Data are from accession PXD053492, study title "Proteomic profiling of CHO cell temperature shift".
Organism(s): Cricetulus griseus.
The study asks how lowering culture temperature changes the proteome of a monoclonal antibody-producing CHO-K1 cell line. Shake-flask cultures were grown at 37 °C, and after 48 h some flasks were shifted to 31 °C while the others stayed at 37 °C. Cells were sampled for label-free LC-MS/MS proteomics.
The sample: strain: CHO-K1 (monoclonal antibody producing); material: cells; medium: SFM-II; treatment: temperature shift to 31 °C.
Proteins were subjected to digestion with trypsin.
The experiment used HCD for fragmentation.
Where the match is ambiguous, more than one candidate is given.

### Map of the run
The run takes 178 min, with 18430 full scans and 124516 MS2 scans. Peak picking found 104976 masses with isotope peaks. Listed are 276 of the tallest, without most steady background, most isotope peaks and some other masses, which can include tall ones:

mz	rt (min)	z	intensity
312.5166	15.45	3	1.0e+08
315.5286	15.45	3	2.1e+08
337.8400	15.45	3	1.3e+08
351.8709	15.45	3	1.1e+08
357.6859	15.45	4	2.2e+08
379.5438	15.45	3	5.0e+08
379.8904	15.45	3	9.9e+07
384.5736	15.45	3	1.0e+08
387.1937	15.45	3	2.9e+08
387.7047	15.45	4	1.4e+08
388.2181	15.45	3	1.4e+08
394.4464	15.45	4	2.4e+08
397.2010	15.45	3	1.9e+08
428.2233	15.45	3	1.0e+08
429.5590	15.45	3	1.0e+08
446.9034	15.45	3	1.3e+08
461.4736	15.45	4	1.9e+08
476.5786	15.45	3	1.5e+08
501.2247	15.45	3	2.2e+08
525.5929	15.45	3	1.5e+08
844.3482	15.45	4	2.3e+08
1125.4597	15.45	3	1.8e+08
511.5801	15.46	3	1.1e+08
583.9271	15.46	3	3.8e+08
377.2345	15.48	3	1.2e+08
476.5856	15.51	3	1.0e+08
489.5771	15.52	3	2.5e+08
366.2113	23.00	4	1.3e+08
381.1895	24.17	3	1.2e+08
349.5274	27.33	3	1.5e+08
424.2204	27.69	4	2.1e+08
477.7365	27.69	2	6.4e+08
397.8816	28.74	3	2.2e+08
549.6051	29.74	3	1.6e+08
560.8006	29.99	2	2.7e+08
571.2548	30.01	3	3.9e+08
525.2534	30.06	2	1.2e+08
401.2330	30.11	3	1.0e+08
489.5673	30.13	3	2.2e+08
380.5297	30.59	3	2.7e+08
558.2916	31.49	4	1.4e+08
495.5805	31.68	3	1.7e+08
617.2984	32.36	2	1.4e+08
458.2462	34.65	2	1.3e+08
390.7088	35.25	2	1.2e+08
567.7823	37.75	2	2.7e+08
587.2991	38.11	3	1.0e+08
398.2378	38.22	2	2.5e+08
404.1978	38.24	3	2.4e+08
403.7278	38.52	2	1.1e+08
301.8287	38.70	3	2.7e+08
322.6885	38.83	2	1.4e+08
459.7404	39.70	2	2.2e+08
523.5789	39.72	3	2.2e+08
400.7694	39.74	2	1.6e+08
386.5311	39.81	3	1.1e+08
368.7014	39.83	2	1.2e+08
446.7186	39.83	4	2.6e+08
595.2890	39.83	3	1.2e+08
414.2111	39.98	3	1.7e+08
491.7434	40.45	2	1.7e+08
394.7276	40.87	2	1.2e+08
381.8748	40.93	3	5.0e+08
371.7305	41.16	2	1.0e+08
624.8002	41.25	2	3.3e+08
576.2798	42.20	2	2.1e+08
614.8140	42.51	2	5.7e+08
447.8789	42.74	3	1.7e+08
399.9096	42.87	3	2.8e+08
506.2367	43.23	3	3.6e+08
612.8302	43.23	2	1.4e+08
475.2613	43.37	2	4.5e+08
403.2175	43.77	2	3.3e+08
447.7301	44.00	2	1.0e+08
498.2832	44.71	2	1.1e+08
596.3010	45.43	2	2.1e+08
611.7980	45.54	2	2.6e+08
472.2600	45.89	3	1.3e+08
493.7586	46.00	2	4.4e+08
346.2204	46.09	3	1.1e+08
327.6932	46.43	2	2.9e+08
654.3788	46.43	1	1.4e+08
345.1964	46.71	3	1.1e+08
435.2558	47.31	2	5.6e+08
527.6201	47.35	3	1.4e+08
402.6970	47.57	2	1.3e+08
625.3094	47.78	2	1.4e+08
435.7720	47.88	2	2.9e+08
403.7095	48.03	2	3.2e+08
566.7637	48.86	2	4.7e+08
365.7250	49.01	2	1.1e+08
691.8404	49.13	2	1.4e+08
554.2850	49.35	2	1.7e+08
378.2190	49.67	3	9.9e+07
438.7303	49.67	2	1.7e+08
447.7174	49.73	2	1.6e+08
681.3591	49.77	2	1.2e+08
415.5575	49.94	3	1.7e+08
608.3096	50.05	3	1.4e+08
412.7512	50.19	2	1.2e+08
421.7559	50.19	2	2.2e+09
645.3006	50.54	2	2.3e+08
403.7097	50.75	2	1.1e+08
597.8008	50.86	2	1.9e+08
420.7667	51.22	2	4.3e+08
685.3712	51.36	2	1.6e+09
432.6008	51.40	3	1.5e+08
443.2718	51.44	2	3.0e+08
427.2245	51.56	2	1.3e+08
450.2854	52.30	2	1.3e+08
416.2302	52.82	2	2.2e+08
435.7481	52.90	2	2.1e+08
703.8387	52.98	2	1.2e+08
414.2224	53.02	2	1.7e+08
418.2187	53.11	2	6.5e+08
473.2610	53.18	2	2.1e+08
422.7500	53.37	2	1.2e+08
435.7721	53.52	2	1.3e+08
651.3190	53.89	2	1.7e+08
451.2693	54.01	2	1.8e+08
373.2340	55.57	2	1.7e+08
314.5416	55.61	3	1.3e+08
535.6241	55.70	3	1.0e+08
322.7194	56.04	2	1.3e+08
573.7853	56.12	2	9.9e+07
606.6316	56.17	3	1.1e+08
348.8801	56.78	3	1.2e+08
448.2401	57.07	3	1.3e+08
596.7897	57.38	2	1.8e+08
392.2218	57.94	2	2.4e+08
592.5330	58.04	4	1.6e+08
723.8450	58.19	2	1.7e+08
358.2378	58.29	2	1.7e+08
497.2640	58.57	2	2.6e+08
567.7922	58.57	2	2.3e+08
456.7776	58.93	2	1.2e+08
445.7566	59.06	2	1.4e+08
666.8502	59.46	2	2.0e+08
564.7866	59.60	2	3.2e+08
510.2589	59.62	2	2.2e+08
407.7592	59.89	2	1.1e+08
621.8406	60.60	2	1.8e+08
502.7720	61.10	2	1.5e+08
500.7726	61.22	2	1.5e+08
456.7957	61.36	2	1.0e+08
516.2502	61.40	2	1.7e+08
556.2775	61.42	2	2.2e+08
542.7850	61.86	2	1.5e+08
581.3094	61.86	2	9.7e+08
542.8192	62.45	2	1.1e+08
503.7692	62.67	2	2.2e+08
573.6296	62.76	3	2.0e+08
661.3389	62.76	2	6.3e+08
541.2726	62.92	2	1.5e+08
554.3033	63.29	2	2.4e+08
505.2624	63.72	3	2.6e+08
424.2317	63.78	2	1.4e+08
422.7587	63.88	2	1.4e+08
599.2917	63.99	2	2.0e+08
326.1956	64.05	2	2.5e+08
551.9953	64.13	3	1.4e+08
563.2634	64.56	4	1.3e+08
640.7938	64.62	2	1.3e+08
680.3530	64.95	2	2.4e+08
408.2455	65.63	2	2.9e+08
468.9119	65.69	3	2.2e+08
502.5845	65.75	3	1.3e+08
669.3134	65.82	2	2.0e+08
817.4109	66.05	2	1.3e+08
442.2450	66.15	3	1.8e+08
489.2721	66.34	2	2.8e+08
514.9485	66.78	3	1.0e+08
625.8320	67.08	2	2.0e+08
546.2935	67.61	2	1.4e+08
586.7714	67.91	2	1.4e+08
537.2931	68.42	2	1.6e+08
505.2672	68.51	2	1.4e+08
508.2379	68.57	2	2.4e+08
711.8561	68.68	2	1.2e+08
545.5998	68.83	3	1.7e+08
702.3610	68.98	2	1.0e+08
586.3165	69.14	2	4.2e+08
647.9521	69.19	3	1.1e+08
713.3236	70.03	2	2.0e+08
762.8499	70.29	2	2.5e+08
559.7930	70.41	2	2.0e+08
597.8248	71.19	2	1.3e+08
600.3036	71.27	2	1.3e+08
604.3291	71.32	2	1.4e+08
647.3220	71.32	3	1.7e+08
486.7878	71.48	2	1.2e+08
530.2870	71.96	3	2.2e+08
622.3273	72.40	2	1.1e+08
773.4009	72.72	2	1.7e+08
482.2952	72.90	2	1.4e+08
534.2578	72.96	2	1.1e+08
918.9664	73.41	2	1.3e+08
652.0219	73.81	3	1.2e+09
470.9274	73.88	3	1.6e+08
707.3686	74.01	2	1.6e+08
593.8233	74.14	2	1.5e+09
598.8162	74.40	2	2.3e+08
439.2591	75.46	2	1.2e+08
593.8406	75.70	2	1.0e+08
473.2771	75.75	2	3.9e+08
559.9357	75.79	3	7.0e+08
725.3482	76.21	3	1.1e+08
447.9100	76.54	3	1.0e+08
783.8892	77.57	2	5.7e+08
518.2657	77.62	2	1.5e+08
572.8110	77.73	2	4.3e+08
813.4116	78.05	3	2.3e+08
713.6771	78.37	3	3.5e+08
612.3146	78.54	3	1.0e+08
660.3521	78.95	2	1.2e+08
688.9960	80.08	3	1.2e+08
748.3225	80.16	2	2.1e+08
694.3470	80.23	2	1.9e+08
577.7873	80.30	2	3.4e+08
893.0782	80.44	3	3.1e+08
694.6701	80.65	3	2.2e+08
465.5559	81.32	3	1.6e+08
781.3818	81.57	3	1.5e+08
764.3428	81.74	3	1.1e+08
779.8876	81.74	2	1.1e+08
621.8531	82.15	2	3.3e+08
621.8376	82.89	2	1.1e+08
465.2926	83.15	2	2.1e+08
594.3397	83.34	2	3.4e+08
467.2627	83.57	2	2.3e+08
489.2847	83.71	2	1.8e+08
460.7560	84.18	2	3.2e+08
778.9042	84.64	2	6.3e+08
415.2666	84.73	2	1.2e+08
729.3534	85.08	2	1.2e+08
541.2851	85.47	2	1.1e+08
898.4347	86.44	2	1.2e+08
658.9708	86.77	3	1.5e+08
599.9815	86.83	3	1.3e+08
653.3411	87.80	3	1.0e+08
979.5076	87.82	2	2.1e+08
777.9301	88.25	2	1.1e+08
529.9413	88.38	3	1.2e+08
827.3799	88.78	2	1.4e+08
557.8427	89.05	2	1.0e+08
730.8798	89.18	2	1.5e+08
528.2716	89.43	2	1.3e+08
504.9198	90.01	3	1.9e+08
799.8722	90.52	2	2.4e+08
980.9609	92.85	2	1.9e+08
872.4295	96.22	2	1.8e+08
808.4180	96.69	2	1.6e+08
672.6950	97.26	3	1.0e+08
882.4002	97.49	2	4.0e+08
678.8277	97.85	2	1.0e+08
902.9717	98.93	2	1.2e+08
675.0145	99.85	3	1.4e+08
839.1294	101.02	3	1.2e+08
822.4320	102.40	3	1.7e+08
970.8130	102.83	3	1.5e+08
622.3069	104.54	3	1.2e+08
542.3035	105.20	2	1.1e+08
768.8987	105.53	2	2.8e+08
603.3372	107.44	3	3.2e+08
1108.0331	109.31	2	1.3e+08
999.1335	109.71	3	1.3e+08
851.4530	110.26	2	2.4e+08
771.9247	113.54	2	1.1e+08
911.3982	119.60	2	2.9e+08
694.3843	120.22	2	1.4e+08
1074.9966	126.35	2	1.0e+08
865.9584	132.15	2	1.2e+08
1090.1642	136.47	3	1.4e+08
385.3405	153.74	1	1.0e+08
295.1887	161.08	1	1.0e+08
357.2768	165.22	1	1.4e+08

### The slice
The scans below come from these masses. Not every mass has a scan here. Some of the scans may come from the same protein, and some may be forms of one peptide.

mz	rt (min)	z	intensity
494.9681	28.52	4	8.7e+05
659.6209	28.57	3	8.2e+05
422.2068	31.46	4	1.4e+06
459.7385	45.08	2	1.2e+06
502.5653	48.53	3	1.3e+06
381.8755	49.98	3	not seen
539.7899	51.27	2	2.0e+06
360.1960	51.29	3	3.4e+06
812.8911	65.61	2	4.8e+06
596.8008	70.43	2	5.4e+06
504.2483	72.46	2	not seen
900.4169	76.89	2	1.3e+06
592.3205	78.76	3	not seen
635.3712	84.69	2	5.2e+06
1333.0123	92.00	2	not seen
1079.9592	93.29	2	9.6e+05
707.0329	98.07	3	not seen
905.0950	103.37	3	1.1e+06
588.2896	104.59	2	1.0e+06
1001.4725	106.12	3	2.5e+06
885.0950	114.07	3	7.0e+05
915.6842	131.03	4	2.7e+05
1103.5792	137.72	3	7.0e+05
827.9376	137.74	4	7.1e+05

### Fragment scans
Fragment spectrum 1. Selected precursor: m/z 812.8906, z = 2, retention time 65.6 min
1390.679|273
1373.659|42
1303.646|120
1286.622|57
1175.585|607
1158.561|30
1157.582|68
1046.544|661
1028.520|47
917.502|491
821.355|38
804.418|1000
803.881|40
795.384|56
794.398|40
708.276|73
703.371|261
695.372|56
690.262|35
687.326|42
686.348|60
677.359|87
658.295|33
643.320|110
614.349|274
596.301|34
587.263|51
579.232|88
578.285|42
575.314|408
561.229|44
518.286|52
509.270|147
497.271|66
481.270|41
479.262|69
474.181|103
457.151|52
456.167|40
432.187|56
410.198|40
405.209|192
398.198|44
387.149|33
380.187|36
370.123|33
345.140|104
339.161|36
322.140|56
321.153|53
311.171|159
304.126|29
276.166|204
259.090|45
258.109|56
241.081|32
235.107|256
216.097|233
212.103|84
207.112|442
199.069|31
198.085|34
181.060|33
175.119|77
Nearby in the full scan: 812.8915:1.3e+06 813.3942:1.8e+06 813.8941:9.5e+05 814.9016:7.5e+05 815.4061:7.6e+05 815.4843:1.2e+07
First choice: AYSQEEITQGLETR
P(correct): 0.99
Protein: G protein-coupled receptor, family C, group 5, member A (Gprc5a, G3HB39)
Matched peaks:
mz,ion
804.418,y7
1046.544,y9
1175.585,y10
917.502,y8
207.112,a2
575.314,y5
1390.679,y12
703.371,y6
235.107,b2
216.097,internal-SQ
276.166,y2
405.209,y3
1303.646,y11
643.320,y11-H2O++
345.140,internal-SQE
474.181,internal-SQEE
579.232,b5
175.119,y1
708.276,b6
1157.582,y10-H2O
686.348,y6-NH3
1286.622,y11-NH3
432.187,b4-H2O
322.140,b3
258.109,internal-QE
518.286,y4
1028.520,y9-H2O
259.090,internal-EE
561.229,b5-H2O
687.326,y12-NH3++
1373.659,y12-NH3
803.881,parent-H2O++
821.355,b7
690.262,b6-H2O
198.085,internal-SQ-H2O
387.149,internal-QEE
241.081,internal-EE-H2O
1158.561,y10-NH3
304.126,b3-H2O

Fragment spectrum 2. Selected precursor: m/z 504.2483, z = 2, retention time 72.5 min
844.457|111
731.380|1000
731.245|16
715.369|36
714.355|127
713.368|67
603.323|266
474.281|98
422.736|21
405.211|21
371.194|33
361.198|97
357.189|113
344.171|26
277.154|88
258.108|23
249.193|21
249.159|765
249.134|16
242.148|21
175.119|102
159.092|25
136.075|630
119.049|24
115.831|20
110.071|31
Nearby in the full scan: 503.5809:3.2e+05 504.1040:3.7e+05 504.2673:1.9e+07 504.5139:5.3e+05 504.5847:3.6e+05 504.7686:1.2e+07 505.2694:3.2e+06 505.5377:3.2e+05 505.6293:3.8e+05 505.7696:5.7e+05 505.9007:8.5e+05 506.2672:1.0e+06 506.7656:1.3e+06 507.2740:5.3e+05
First choice: FEQLEWR
P(correct): 0.95
Protein: Bromodomain and WD repeat-containing protein 1 (Brwd1, A0A9J7FYJ1)
Matched peaks:
mz,ion
731.380,y5
603.323,y4
714.355,y5-NH3
357.189,y5-H2O++
175.119,y1
361.198,y2
713.368,y5-H2O
371.194,internal-EQL
344.171,y2-NH3
159.092,immonium W
258.108,internal-EQ
242.148,internal-QL

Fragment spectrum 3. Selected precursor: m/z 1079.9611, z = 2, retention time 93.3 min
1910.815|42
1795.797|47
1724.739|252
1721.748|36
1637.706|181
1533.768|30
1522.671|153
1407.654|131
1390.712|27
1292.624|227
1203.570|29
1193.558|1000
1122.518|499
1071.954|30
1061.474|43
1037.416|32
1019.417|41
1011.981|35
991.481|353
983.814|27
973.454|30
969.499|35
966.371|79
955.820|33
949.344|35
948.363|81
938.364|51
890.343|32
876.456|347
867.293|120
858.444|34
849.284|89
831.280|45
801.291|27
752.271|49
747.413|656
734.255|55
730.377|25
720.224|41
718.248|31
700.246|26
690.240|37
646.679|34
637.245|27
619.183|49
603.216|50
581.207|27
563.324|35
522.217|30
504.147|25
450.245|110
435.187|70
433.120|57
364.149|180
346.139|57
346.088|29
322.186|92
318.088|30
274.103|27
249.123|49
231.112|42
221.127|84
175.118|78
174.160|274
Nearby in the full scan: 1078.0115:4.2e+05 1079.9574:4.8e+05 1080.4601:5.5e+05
First choice: FTDASDDDVAMDEPSLQFR
P(correct): 0.99
Protein: FERM domain-containing protein 8 (LOC100768591, A0A9J7JLL3)
Matched peaks:
mz,ion
1193.558,y10
747.413,y6
1122.518,y9
991.481,y8
876.456,y7
1724.739,y15
1292.624,y11
1637.706,y14
364.149,b3
1522.671,y13
1407.654,y12
867.293,b8
450.245,y3
322.186,y2
849.284,b8-H2O
221.127,a2
948.363,b9-H2O
966.371,b9
175.118,y1
435.187,b4
346.139,b3-H2O
433.120,internal-SDDD
734.255,b7-H2O
752.271,b7
249.123,b2
1910.815,y17
231.112,b2-H2O
563.324,y4
858.444,y7-H2O
522.217,b5
346.088,internal-DDD
274.103,internal-DAS
637.245,b6

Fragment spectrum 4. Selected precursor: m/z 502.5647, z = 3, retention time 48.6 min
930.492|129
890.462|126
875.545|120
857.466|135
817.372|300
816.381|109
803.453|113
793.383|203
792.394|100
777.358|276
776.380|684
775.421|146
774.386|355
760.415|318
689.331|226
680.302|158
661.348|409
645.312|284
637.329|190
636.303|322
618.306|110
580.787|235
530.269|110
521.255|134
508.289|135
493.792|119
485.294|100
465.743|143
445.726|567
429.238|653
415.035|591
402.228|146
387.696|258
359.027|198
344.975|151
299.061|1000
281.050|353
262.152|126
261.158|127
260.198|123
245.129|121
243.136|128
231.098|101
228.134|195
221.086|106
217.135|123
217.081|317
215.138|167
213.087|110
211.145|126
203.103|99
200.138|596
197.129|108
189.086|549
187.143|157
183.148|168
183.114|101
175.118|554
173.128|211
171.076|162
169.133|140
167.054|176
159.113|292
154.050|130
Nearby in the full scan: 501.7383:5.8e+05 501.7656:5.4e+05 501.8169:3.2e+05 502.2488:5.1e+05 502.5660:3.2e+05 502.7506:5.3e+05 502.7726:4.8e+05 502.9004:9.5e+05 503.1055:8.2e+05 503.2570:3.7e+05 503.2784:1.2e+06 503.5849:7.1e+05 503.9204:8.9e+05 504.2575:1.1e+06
First choice: SEETEGVHEVFSR
P(correct): 0.99
Protein: Heat shock protein 105 kDa (HSPH1, Q60446)
Matched peaks:
mz,ion
175.118,y1
189.086,a2
774.386,y6
636.303,y11-H2O++
217.081,b2
645.312,y11++
387.696,y6++
580.787,y10++
637.329,y5
465.743,y8++
508.289,y4
521.255,y9-H2O++
930.492,y8
262.152,y2
245.129,y2-NH3
530.269,y9++

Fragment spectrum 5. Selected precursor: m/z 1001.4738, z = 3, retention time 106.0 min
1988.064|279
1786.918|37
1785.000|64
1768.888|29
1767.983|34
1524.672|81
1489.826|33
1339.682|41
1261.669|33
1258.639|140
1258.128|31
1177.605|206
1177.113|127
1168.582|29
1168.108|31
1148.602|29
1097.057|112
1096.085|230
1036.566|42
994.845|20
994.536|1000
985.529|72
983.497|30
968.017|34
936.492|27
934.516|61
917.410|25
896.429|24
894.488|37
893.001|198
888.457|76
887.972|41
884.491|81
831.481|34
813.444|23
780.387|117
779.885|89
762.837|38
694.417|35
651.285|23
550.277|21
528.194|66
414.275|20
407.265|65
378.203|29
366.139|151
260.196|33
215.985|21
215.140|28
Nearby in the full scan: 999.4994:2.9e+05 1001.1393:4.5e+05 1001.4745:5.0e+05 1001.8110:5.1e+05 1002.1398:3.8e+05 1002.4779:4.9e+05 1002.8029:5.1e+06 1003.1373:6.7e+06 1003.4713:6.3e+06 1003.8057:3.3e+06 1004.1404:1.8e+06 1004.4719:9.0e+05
First choice: no confident match

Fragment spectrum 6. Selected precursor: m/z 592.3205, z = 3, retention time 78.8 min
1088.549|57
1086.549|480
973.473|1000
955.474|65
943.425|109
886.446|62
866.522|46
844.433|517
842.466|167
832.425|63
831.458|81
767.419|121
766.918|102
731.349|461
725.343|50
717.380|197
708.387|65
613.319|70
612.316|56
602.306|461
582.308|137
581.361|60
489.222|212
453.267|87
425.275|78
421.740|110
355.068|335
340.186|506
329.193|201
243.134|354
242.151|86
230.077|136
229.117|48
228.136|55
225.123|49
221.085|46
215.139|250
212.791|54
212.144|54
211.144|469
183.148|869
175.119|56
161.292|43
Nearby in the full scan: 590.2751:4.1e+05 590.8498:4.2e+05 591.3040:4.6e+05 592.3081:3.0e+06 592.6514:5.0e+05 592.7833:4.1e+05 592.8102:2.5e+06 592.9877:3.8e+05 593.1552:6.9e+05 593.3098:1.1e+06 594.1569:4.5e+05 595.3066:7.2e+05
First choice: IEVPLHSLMEQTHLK
P(correct): 0.85
Protein: Heat shock protein 105 kDa (HSPH1, Q60446)
Matched peaks:
mz,ion
1086.549,y9
243.134,b2
215.139,a2
717.380,y12++
767.419,y13++ iso1
766.918,y13++
708.387,y12-H2O++
886.446,y7
612.316,y10++
225.123,b2-H2O
Probably mixed in: PLELELC[Carbamidomethyl]PGR, 2+, precursor 592.31. Ions: y1 175.119, b2 211.144, y3 329.193, b3 340.186, y4 489.222, y5 602.306, y6 731.349, y7 844.433, y8 973.473

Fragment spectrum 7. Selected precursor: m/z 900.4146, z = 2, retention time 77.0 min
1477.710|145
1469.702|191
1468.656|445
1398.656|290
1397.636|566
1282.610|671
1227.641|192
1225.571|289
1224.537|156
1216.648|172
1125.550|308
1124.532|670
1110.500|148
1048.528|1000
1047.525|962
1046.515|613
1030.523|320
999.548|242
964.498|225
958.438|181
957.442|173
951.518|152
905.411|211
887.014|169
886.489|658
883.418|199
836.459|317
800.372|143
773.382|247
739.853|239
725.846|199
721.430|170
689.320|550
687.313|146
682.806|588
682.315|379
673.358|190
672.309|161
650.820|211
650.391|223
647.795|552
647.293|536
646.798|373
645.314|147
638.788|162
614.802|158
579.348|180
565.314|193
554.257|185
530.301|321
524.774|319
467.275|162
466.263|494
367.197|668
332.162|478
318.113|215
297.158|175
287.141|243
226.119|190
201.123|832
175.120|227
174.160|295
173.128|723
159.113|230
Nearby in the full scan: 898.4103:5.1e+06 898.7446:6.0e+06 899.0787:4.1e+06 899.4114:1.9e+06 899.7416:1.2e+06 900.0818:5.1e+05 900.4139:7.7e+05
First choice: SLMADGTC[Carbamidomethyl]QDAAIVGYK
P(correct): 0.99
Protein: Profilin (Pfn1, A0A3L7GNI5)
Matched peaks:
mz,ion
201.123,b2
173.128,a2
1282.610,y12
1124.532,y10
367.197,y3
1397.636,y13
466.263,y4
332.162,b3
1468.656,y14
836.459,y8
1225.571,y11
964.498,y9
650.391,y6
318.113,internal-MAD
725.846,y14-H2O++
554.257,y10-NH3++
579.348,y5
721.430,y7
800.372,y15++

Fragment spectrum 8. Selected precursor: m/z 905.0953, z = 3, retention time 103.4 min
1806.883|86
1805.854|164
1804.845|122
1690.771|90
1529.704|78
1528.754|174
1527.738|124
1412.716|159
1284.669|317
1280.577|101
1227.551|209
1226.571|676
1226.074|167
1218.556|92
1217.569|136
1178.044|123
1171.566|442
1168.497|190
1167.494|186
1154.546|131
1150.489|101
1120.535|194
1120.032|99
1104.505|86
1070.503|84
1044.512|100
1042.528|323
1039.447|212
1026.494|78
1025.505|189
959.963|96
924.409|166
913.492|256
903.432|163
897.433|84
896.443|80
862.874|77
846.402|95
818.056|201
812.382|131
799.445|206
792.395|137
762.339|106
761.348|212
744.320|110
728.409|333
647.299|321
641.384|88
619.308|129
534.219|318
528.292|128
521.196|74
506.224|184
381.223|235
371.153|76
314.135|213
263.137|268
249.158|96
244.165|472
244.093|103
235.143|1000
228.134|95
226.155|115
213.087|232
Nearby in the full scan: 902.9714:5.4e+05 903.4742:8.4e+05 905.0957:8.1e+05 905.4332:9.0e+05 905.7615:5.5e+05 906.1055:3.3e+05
First choice: VYPDTGYINYDQLEENASLFHPK
P(correct): 0.99
Protein: Serine hydroxymethyltransferase (A0A8C2MT29)
Matched peaks:
mz,ion
235.143,a2
244.165,y2
1171.566,y10
728.409,y6
1042.528,y9
647.299,internal-PDTGYI
534.219,internal-PDTGY
1284.669,y11
263.137,b2
913.492,y8
381.223,y3
213.087,internal-PD
314.135,internal-PDT
799.445,y7
1120.535,y19++ iso1
1025.505,y9-NH3
506.224,internal-INYD
1528.754,y13 iso1
1226.074,y21++
1805.854,y15 iso1
1412.716,y12
1217.569,y21-NH3++
1154.546,y10-NH3
528.292,y4
1527.738,y13
1804.845,y15
226.155,y2-H2O
244.093,internal-DQ
1120.032,y19++
228.134,internal-IN
371.153,internal-PDTG
521.196,internal-NYDQ

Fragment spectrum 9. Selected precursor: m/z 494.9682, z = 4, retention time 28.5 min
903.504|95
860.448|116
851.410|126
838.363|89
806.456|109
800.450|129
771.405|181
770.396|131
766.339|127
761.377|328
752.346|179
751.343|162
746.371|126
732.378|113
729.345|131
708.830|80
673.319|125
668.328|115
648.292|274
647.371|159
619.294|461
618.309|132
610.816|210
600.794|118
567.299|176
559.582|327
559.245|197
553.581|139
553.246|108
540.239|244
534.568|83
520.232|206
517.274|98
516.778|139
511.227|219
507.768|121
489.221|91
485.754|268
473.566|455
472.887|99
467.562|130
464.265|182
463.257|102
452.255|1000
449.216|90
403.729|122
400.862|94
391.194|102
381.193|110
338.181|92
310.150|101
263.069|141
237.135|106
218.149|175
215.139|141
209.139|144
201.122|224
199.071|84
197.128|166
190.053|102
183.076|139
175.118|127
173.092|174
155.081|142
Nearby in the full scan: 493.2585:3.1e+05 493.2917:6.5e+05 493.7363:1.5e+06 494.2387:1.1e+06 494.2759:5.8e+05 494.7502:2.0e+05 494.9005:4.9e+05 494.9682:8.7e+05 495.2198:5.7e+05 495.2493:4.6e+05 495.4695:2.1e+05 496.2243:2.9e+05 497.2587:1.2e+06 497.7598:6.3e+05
First choice: EATGSDSEHETTLGSHYR
P(correct): 0.99
Protein: FERM domain-containing protein 8 (LOC100768591, A0A9J7JLL3)
Matched peaks:
mz,ion
619.294,y5
559.582,y15+++ iso1
540.239,y14+++
511.227,y13+++
559.245,y15+++
173.092,a2
183.076,b2-H2O
175.118,y1
766.339,y13++
600.794,y10++
732.378,y6
310.150,y5++
472.887,y12+++
400.862,y10+++
338.181,y2
838.363,y15++
708.830,y12++

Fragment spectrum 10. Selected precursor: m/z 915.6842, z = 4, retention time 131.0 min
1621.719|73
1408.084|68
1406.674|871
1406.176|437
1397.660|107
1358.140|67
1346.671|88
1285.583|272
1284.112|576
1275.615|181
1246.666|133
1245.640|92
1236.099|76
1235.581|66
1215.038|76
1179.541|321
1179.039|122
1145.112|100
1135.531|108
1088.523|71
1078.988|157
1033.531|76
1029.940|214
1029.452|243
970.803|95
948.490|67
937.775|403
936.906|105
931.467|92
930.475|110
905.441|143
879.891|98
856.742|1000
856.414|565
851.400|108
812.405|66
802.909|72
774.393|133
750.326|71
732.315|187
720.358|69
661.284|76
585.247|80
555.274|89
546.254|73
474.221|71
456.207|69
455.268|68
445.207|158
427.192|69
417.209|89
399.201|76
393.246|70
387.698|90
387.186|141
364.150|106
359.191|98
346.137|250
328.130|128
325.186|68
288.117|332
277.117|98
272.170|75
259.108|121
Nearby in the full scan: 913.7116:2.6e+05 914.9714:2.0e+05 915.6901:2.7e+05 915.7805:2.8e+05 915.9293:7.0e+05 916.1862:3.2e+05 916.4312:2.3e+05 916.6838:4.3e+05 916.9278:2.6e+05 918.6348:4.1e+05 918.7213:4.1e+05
Against scan 4, the neutral mass is about 2154.04 Da heavier. Recurring here: that scan's y6, y6++ and y8.
First choice: EFSVTDAVPFPISLVWNHDSEETEGVHEVFSR
P(correct): 0.90
Protein: Heat shock protein 105 kDa (HSPH1, Q60446)
Matched peaks:
mz,ion
856.742,y22+++ iso1
1406.674,y24++ iso1
1284.112,y22++
856.414,y22+++
1406.176,y24++
937.775,y24+++
288.117,internal-TDA
1179.541,y20++ iso1
346.137,b3-H2O
1029.452,y17++
732.315,b7-H2O
1275.615,y22-NH3++
445.207,b4-H2O
1078.988,y18++
905.441,y23+++
387.186,internal-VTDA
774.393,y6
1179.039,y20++
259.108,b2-H2O
930.475,y8
1135.531,y19++
1397.660,y24-NH3++
364.150,b3
277.117,b2
970.803,y25+++
387.698,y6++
661.284,b6-H2O
546.254,b5-H2O
750.326,b7
455.268,internal-PFPI
1235.581,y21++

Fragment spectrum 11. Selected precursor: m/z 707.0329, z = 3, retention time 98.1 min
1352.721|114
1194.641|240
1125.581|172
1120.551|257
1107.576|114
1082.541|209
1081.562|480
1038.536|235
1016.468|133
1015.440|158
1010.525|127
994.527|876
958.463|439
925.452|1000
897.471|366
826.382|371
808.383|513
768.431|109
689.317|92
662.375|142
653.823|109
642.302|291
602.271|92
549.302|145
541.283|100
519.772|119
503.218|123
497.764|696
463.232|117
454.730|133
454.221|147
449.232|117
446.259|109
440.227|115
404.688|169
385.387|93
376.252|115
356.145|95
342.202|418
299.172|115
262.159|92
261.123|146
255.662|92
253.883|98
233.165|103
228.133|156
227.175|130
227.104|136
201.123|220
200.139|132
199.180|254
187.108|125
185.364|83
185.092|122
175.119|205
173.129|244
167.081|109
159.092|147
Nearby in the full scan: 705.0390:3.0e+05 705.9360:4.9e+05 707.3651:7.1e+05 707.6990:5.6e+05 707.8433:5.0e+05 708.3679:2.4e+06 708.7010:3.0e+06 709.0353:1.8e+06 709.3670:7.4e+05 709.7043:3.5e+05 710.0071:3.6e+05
First choice: MRPAGEPSVLSPEEFVFVK
P(correct): 0.90
Protein: DNA replication complex GINS protein SLD5 (I79_010104, G3HHI5)
Matched peaks:
mz,ion
925.452,b9
994.527,y8
497.764,y8++
808.383,b8-H2O
1081.562,y9
826.382,b8
897.471,y7
642.302,b6
173.129,internal-LS-CO
1194.641,y10
1038.536,b10
201.123,internal-LS
1125.581,b11
404.688,b8-H2O++
454.221,b9-H2O++
227.104,internal-EP
187.108,internal-SV
185.092,internal-PS
519.772,b10++
449.232,y7++
463.232,b9++
440.227,y7-H2O++
1107.576,b11-H2O
167.081,internal-PS-H2O
768.431,y6
541.283,y9++
356.145,internal-PEE

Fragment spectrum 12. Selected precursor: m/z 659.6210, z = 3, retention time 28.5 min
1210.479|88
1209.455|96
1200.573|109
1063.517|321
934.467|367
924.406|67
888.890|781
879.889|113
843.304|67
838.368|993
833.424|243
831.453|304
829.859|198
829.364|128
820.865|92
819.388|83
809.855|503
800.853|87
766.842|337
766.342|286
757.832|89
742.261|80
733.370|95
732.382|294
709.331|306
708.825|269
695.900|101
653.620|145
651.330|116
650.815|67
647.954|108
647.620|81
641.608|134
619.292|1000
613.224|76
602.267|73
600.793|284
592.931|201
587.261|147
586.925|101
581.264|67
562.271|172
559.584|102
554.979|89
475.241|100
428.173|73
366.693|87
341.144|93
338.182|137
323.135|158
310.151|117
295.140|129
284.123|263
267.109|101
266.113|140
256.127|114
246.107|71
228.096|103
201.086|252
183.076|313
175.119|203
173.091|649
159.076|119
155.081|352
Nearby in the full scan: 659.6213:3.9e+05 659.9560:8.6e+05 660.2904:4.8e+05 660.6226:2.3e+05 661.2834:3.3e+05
Same neutral mass as scan 9, in a different charge state and at about the same time. Shared peaks include scan 9's y2, y5, y5++, y6, y10++, y12++, y13++ and y15++.
First choice: EATGSDSEHETTLGSHYR
P(correct): 0.99
Protein: FERM domain-containing protein 8 (LOC100768591, A0A9J7JLL3)
Matched peaks:
mz,ion
619.292,y5
838.368,y15++
888.890,y16++
173.091,a2
809.855,y14++
934.467,y8
766.842,y13++ iso1
1063.517,y9
183.076,b2-H2O
709.331,y12++ iso1
732.382,y6
766.342,y13++
600.793,y10++
708.825,y12++
284.123,b3-H2O
201.086,b2
833.424,y7
175.119,y1
592.931,y16+++
829.859,y15-NH3++
562.271,y4
653.620,parent-H2O+++
338.182,y2
829.364,y15-H2O++
159.076,internal-TG
310.151,y5++
879.889,y16-H2O++
1200.573,y10
228.096,internal-TGS-H2O
267.109,internal-EH
475.241,y3
341.144,b4-H2O
757.832,y13-NH3++
800.853,y14-H2O++
366.693,y6++
428.173,b5-H2O
602.267,y5-NH3
246.107,internal-TGS
924.406,y17++

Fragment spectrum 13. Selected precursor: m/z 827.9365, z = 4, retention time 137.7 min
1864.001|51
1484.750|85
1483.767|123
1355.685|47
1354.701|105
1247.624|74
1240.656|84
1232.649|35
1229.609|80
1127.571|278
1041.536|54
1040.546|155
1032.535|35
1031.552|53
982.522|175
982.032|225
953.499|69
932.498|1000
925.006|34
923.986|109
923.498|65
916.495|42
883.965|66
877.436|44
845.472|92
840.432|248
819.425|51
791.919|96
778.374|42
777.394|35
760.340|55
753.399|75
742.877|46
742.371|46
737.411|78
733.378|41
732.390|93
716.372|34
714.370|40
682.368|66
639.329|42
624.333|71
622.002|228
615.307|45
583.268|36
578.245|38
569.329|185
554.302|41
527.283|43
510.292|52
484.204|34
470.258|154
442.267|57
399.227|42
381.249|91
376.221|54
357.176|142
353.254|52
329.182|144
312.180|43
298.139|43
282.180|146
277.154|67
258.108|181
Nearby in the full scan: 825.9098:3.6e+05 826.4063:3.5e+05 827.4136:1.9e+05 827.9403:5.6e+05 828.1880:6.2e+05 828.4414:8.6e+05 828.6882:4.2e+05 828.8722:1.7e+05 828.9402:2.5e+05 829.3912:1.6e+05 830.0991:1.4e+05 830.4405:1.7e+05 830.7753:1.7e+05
First choice: AADVLVYLADDTVVPLAVENLSSISAQELHR
P(correct): 0.99
Protein: FERM domain-containing protein 8 (LOC100768591, A0A9J7JLL3)
Matched peaks:
mz,ion
932.498,y17++
1127.571,y10
840.432,y7
622.002,y17+++
982.032,y18++
569.329,b6
258.108,b3
1040.546,y9
470.258,b5
282.180,internal-PLA
329.182,a4
357.176,b4
1483.767,y13
923.986,y17-NH3++
1354.701,y12
791.919,y14++
732.390,b7
845.472,b8
381.249,internal-VPLA
1240.656,y11
1229.609,b12-H2O
753.399,y6
1247.624,b12
624.333,internal-PLAVEN
953.499,y8
277.154,internal-YL
883.965,y16++
682.368,y5
923.498,y17-H2O++
442.267,a5
376.221,internal-LVY
1031.552,b10
510.292,internal-PLAVE
1864.001,y17
742.877,y13++ iso1
742.371,y13++
312.180,y2
733.378,y13-H2O++
554.302,y4
714.370,b7-H2O
1232.649,y23++

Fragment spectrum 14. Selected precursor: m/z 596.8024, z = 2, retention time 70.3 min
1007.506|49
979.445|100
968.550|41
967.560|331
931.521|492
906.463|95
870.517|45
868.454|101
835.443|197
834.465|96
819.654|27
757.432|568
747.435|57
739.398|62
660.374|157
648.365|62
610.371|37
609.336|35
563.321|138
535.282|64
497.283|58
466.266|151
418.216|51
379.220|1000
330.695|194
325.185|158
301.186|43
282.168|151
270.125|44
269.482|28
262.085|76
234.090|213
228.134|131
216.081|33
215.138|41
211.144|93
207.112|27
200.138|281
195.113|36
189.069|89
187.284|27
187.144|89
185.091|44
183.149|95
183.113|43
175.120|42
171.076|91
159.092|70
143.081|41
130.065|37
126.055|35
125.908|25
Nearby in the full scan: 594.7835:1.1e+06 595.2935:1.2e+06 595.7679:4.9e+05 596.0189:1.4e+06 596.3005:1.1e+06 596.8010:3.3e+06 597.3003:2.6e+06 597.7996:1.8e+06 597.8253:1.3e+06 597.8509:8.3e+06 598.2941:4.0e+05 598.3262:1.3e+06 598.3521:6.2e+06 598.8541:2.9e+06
First choice: C[Carbamidomethyl]TPSVISFGPK
P(correct): 0.99
Protein: Heat shock protein 105 kDa (HSPH1, Q60446)
Matched peaks:
mz,ion
931.521,y9
234.090,a2
466.266,y9++
834.465,y8
262.085,b2
535.282,y5
648.365,y6
747.435,y7
301.186,y3

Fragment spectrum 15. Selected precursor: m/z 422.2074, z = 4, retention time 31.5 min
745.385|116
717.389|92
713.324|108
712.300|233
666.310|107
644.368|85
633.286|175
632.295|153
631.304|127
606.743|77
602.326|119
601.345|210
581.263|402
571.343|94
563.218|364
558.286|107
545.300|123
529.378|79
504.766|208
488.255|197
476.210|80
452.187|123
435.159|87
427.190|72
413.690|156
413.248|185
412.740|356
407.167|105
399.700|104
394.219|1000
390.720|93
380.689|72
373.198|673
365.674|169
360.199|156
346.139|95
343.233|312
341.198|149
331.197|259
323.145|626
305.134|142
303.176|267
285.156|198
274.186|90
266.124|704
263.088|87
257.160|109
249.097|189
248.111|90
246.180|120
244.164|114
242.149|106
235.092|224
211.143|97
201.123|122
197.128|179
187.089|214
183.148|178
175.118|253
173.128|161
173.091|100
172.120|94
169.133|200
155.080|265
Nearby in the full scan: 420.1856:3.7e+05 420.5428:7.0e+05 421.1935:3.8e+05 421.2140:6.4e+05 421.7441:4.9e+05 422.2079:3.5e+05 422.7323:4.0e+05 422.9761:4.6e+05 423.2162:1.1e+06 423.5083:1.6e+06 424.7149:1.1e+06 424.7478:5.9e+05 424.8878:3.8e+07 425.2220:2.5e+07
First choice: EADHQPPGHC[Carbamidomethyl]TLPVK
P(correct): 0.90
Protein: E3 ubiquitin-protein ligase TRIM32 (LOC100750407, A0A061IJ51)
Matched peaks:
mz,ion
563.218,b5-H2O
343.233,y3
712.300,b13-NH3++
504.766,y9++
246.180,y2
173.091,a2
172.120,y3++
717.389,y6
435.159,b4-H2O
606.743,b11-H2O++

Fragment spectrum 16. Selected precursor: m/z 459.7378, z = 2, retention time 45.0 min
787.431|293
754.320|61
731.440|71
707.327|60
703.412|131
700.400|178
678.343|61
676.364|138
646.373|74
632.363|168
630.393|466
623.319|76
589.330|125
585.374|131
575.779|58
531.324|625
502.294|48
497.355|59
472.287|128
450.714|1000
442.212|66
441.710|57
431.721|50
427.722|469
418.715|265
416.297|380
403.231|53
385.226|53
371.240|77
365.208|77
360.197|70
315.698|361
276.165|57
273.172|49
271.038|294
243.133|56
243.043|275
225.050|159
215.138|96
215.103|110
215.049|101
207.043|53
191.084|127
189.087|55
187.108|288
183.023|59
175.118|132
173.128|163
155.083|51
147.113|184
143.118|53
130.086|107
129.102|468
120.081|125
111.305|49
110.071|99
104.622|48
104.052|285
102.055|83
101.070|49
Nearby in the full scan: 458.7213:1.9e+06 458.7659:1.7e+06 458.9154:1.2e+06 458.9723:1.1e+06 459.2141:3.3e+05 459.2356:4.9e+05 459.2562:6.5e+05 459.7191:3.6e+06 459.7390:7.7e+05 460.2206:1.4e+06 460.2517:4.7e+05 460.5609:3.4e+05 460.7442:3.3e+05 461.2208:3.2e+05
First choice: MSDLTPVR
P(correct): 0.90
Protein: Nitric oxide synthase-interacting protein (Nosip, G3ILN4)
Matched peaks:
mz,ion
787.431,y7
104.052,immonium M
700.400,y6
175.118,y1
585.374,y5
472.287,y4
191.084,a2
371.240,y3

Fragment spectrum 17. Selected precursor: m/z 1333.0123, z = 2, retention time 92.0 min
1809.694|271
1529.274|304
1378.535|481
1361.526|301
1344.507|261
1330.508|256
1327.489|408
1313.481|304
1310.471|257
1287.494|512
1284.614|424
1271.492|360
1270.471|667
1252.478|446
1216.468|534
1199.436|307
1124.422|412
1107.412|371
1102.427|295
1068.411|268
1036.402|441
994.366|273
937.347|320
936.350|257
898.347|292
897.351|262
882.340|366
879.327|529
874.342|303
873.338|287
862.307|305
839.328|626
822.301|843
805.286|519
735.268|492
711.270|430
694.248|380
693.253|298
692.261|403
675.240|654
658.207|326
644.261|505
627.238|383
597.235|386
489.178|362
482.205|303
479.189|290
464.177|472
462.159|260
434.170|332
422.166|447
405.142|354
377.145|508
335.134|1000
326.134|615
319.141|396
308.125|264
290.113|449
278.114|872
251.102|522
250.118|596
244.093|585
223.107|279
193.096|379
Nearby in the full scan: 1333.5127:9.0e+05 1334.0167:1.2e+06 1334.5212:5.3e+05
First choice: none found

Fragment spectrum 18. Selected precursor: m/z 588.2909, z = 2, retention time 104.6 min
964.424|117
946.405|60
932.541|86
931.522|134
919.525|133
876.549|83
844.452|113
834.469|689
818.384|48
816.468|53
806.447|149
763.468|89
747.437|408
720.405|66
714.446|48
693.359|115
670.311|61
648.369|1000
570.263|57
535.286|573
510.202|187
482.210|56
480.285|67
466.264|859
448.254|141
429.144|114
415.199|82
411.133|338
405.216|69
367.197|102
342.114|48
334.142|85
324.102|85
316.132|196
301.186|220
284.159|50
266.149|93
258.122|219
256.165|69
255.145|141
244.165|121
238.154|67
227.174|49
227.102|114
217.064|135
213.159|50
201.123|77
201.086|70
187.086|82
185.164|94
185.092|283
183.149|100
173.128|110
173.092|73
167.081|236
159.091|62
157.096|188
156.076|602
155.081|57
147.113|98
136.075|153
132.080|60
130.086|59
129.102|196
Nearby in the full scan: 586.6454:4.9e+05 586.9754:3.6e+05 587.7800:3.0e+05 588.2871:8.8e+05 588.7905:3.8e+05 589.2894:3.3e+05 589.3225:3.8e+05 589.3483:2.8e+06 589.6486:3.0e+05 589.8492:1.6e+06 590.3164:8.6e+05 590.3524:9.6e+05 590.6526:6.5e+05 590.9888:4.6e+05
Against scan 14, the neutral mass is about 17.02 Da lighter. Recurring here: scan 14's y3, y5, y6, y7, y8, y9 and y9++.
First choice: C[Pyro-carbamidomethyl]TPSVISFGPK
P(correct): 0.75
Protein: Heat shock protein 105 kDa (HSPH1, Q60446), if the peptide is right
Matched peaks:
mz,ion
648.369,y6
466.264,y9++
834.469,y8
535.286,y5
747.437,y7
411.133,b4-H2O
185.092,internal-PS
167.081,internal-PS-H2O
301.186,y3
129.102,y1-H2O
157.096,internal-PS-CO
510.202,b5-H2O
448.254,y4
217.064,a2
931.522,y9
244.165,y2
429.144,b4
173.128,internal-IS-CO
147.113,y1
185.164,internal-VI-CO
324.102,b3-H2O
201.123,internal-IS
130.086,y1-NH3
155.081,internal-GP
213.159,internal-VI
284.159,y3-NH3
342.114,b3

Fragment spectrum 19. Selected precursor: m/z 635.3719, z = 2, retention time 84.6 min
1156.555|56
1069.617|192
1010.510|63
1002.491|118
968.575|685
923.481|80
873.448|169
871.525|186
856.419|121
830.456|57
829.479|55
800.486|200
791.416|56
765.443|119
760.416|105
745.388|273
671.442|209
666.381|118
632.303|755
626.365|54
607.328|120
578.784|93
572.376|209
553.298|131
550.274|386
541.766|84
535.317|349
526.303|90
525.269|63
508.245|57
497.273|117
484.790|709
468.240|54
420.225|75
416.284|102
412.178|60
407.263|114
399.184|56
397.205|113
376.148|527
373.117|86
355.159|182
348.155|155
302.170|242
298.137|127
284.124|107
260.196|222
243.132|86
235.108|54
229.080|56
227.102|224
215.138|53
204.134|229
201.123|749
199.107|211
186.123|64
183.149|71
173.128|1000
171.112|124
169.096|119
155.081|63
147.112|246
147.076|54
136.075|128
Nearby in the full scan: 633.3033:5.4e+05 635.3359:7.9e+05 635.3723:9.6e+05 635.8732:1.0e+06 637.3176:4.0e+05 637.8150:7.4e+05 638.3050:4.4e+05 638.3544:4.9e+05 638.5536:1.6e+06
First choice: SITPAEVGVLVGK
P(correct): 0.99
Protein: Profilin (Pfn1, A0A3L7GNI5)
Matched peaks:
mz,ion
173.128,a2
201.123,b2
484.790,y10++
968.575,y10
535.317,y11++
147.112,y1
302.170,b3
204.134,y2
199.107,internal-TP
572.376,y6
671.442,y7
800.486,y8
1069.617,y11
871.525,y9
553.298,internal-PAEVGV
298.137,internal-PAE
171.112,internal-TP-CO
169.096,internal-PA
397.205,internal-PAEV
416.284,y4
526.303,y11-H2O++
186.123,y2-H2O
399.184,internal-TPAE
626.365,parent-H2O++
215.138,internal-IT

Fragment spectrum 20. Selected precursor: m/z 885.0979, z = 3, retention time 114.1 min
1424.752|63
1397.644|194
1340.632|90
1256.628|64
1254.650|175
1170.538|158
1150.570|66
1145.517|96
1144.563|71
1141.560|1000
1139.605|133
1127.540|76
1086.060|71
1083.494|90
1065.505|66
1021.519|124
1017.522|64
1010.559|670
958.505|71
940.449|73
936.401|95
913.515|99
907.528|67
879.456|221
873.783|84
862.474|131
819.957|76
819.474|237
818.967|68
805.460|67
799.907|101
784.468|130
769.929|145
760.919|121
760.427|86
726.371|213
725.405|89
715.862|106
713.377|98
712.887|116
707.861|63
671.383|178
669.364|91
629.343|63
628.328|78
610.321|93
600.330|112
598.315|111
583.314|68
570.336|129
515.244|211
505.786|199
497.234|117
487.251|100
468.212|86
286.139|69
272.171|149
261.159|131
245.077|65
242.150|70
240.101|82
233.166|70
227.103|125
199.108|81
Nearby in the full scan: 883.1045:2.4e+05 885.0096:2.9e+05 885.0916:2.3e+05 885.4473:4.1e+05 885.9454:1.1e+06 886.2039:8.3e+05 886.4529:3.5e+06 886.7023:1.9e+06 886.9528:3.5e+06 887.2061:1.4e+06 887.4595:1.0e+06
First choice: QADVALLEETADEEEPELTANLPR
P(correct): 0.90
Protein: E3 ubiquitin-protein ligase TRIM32 (LOC100750407, A0A061IJ51)
Matched peaks:
mz,ion
1141.560,b11
1010.559,y9
505.786,y9++
671.383,y6
272.171,y2
1139.605,y10
784.468,y7
570.336,y5
598.315,b6
913.515,y8
468.212,b5-NH3
286.139,internal-ADV

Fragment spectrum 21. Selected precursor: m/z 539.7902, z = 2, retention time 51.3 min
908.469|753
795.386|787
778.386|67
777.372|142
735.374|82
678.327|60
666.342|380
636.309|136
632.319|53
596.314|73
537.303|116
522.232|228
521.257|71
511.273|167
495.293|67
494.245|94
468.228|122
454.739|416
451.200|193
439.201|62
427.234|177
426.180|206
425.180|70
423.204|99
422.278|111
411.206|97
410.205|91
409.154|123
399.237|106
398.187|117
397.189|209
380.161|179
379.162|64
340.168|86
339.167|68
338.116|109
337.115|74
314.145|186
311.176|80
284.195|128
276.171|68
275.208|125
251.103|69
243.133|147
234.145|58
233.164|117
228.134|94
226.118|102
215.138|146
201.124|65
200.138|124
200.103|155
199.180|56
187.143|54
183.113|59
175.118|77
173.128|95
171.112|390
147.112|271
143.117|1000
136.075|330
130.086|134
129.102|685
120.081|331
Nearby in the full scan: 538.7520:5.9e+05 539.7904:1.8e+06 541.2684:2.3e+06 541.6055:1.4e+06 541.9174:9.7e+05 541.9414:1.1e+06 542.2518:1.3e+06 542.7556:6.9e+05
First choice: GLLEEDFKK
P(correct): 0.99
Protein: Serine hydroxymethyltransferase (A0A8C2MT29)
Matched peaks:
mz,ion
143.117,a2
795.386,y6
908.469,y7
129.102,y1-H2O
454.739,y7++
171.112,b2
666.342,y5
120.081,immonium F
147.112,y1
511.273,y8++
243.133,internal-LE
215.138,internal-LE-CO
777.372,y6-H2O
130.086,y1-NH3
284.195,b3
275.208,y2
537.303,y4
422.278,y3
276.171,internal-FK

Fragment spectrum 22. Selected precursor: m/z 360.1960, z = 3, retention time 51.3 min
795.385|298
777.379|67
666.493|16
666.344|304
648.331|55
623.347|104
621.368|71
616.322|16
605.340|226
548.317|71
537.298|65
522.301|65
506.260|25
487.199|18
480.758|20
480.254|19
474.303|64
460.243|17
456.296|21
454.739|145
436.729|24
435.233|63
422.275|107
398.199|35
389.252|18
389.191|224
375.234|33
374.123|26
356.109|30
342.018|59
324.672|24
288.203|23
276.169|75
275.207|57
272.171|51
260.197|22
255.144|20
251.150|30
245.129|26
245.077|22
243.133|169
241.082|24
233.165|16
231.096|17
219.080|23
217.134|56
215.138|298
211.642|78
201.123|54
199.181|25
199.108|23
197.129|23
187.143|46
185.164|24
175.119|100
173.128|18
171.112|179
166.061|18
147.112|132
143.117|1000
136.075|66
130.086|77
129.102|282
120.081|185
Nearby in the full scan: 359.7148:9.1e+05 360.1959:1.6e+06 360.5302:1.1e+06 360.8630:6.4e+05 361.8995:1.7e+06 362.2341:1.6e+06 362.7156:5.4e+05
The same neutral mass as scan 21, in a different charge state and at about the same time. The peaks in common include scan 21's b2, y1, y2, y3, y4, y5, y6 and y7++.
First choice: GLLEEDFKK
P(correct): 0.99
Protein: Serine hydroxymethyltransferase (A0A8C2MT29)
Matched peaks:
mz,ion
143.117,a2
666.344,y5
215.138,internal-LE-CO
795.385,y6
129.102,y1-H2O
389.191,y6-H2O++
120.081,immonium F
171.112,b2
243.133,internal-LE
454.739,y7++
147.112,y1
422.275,y3
211.642,y3++
130.086,y1-NH3
276.169,internal-FK
777.379,y6-H2O
537.298,y4
275.207,y2
648.331,y5-H2O
398.199,y6++
324.672,y5-H2O++
245.077,internal-ED
487.199,internal-LEED

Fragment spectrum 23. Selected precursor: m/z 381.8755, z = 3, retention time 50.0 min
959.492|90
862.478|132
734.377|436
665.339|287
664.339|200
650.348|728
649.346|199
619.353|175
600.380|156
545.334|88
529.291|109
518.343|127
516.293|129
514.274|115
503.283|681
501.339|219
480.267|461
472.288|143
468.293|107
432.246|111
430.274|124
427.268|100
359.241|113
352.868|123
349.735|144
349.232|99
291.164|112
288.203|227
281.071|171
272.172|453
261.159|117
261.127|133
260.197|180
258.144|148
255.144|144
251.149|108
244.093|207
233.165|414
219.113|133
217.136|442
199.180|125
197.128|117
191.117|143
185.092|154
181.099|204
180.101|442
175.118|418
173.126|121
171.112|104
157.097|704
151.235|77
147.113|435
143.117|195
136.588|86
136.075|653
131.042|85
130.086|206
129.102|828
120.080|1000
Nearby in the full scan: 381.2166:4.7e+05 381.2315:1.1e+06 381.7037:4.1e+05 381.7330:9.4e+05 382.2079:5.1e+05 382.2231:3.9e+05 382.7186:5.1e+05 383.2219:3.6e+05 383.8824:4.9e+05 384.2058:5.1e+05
First choice: SPPKDFSIPR
P(correct): 0.99
Protein: G protein-coupled receptor, family C, group 5, member A (Gprc5a, G3HB39)
Matched peaks:
mz,ion
120.080,immonium F
157.097,a2
480.267,y8++
272.172,y2
734.377,y6
175.118,y1
619.353,y5
185.092,b2
255.144,y2-NH3
472.288,y4
862.478,y7
352.868,y9+++
136.588,y2++

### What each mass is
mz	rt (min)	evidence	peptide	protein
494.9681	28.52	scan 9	EATGSDSEHETTLGSHYR	FERM domain-containing protein 8 (A0A9J7JLL3)
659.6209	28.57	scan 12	EATGSDSEHETTLGSHYR	FERM domain-containing protein 8 (A0A9J7JLL3)
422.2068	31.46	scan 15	EADHQPPGHC[Carbamidomethyl]TLPVK	E3 ubiquitin-protein ligase TRIM32 (A0A061IJ51)
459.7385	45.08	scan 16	MSDLTPVR	Nosip
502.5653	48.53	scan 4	SEETEGVHEVFSR	HSPH1
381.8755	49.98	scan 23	SPPKDFSIPR	Gprc5a
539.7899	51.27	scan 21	GLLEEDFKK	Serine hydroxymethyltransferase (A0A8C2MT29)
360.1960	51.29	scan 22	GLLEEDFKK	Serine hydroxymethyltransferase (A0A8C2MT29)
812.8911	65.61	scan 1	AYSQEEITQGLETR	Gprc5a
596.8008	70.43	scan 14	C[Carbamidomethyl]TPSVISFGPK	HSPH1
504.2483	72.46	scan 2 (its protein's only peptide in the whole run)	FEQLEWR	Brwd1 (rests on one peptide)
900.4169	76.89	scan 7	SLMADGTC[Carbamidomethyl]QDAAIVGYK	Pfn1
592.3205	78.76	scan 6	IEVPLHSLMEQTHLK	HSPH1
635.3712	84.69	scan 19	SITPAEVGVLVGK	Pfn1
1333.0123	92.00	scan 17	unassigned	-
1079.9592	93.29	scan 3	FTDASDDDVAMDEPSLQFR	FERM domain-containing protein 8 (A0A9J7JLL3)
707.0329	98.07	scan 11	MRPAGEPSVLSPEEFVFVK	DNA replication complex GINS protein SLD5 (G3HHI5)
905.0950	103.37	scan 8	VYPDTGYINYDQLEENASLFHPK	Serine hydroxymethyltransferase (A0A8C2MT29)
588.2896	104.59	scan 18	C[Pyro-carbamidomethyl]TPSVISFGPK (uncertain)	HSPH1, if the peptide is right
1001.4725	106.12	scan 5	unassigned	-
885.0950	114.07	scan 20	QADVALLEETADEEEPELTANLPR	E3 ubiquitin-protein ligase TRIM32 (A0A061IJ51)
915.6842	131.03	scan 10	EFSVTDAVPFPISLVWNHDSEETEGVHEVFSR	HSPH1
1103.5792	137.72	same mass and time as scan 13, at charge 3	AADVLVYLADDTVVPLAVENLSSISAQELHR	FERM domain-containing protein 8 (A0A9J7JLL3)
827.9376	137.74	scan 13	AADVLVYLADDTVVPLAVENLSSISAQELHR	FERM domain-containing protein 8 (A0A9J7JLL3)

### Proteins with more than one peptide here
- Scans 1 and 23: 2 peptides of G protein-coupled receptor, family C, group 5, member A (Gprc5a, G3HB39). These scans cover residues 297-310 and 327-336 of its 354 residues.
- Scans 3, 9, 12 and 13: 3 peptides of FERM domain-containing protein 8 (LOC100768591, A0A9J7JLL3). These scans cover residues 29-59, 108-126 and 239-256 of its 466 residues.
- Scans 4, 6, 10 and 14: 4 peptides of Heat shock protein 105 kDa (HSPH1, Q60446). These scans cover residues 34-44, 317-331 and 391-422 of its 858 residues. Scan 18 may belong here too.
- Scans 7 and 19: 2 peptides of Profilin (Pfn1, A0A3L7GNI5). These scans cover residues 10-26 and 42-54 of its 140 residues.
- Scans 8, 21 and 22: 2 peptides of Serine hydroxymethyltransferase (A0A8C2MT29). These scans cover residues 169-191 and 407-415 of its 479 residues.
- Scans 15 and 20: 2 peptides of E3 ubiquitin-protein ligase TRIM32 (LOC100750407, A0A061IJ51). These scans cover residues 126-140 and 249-272 of its 655 residues.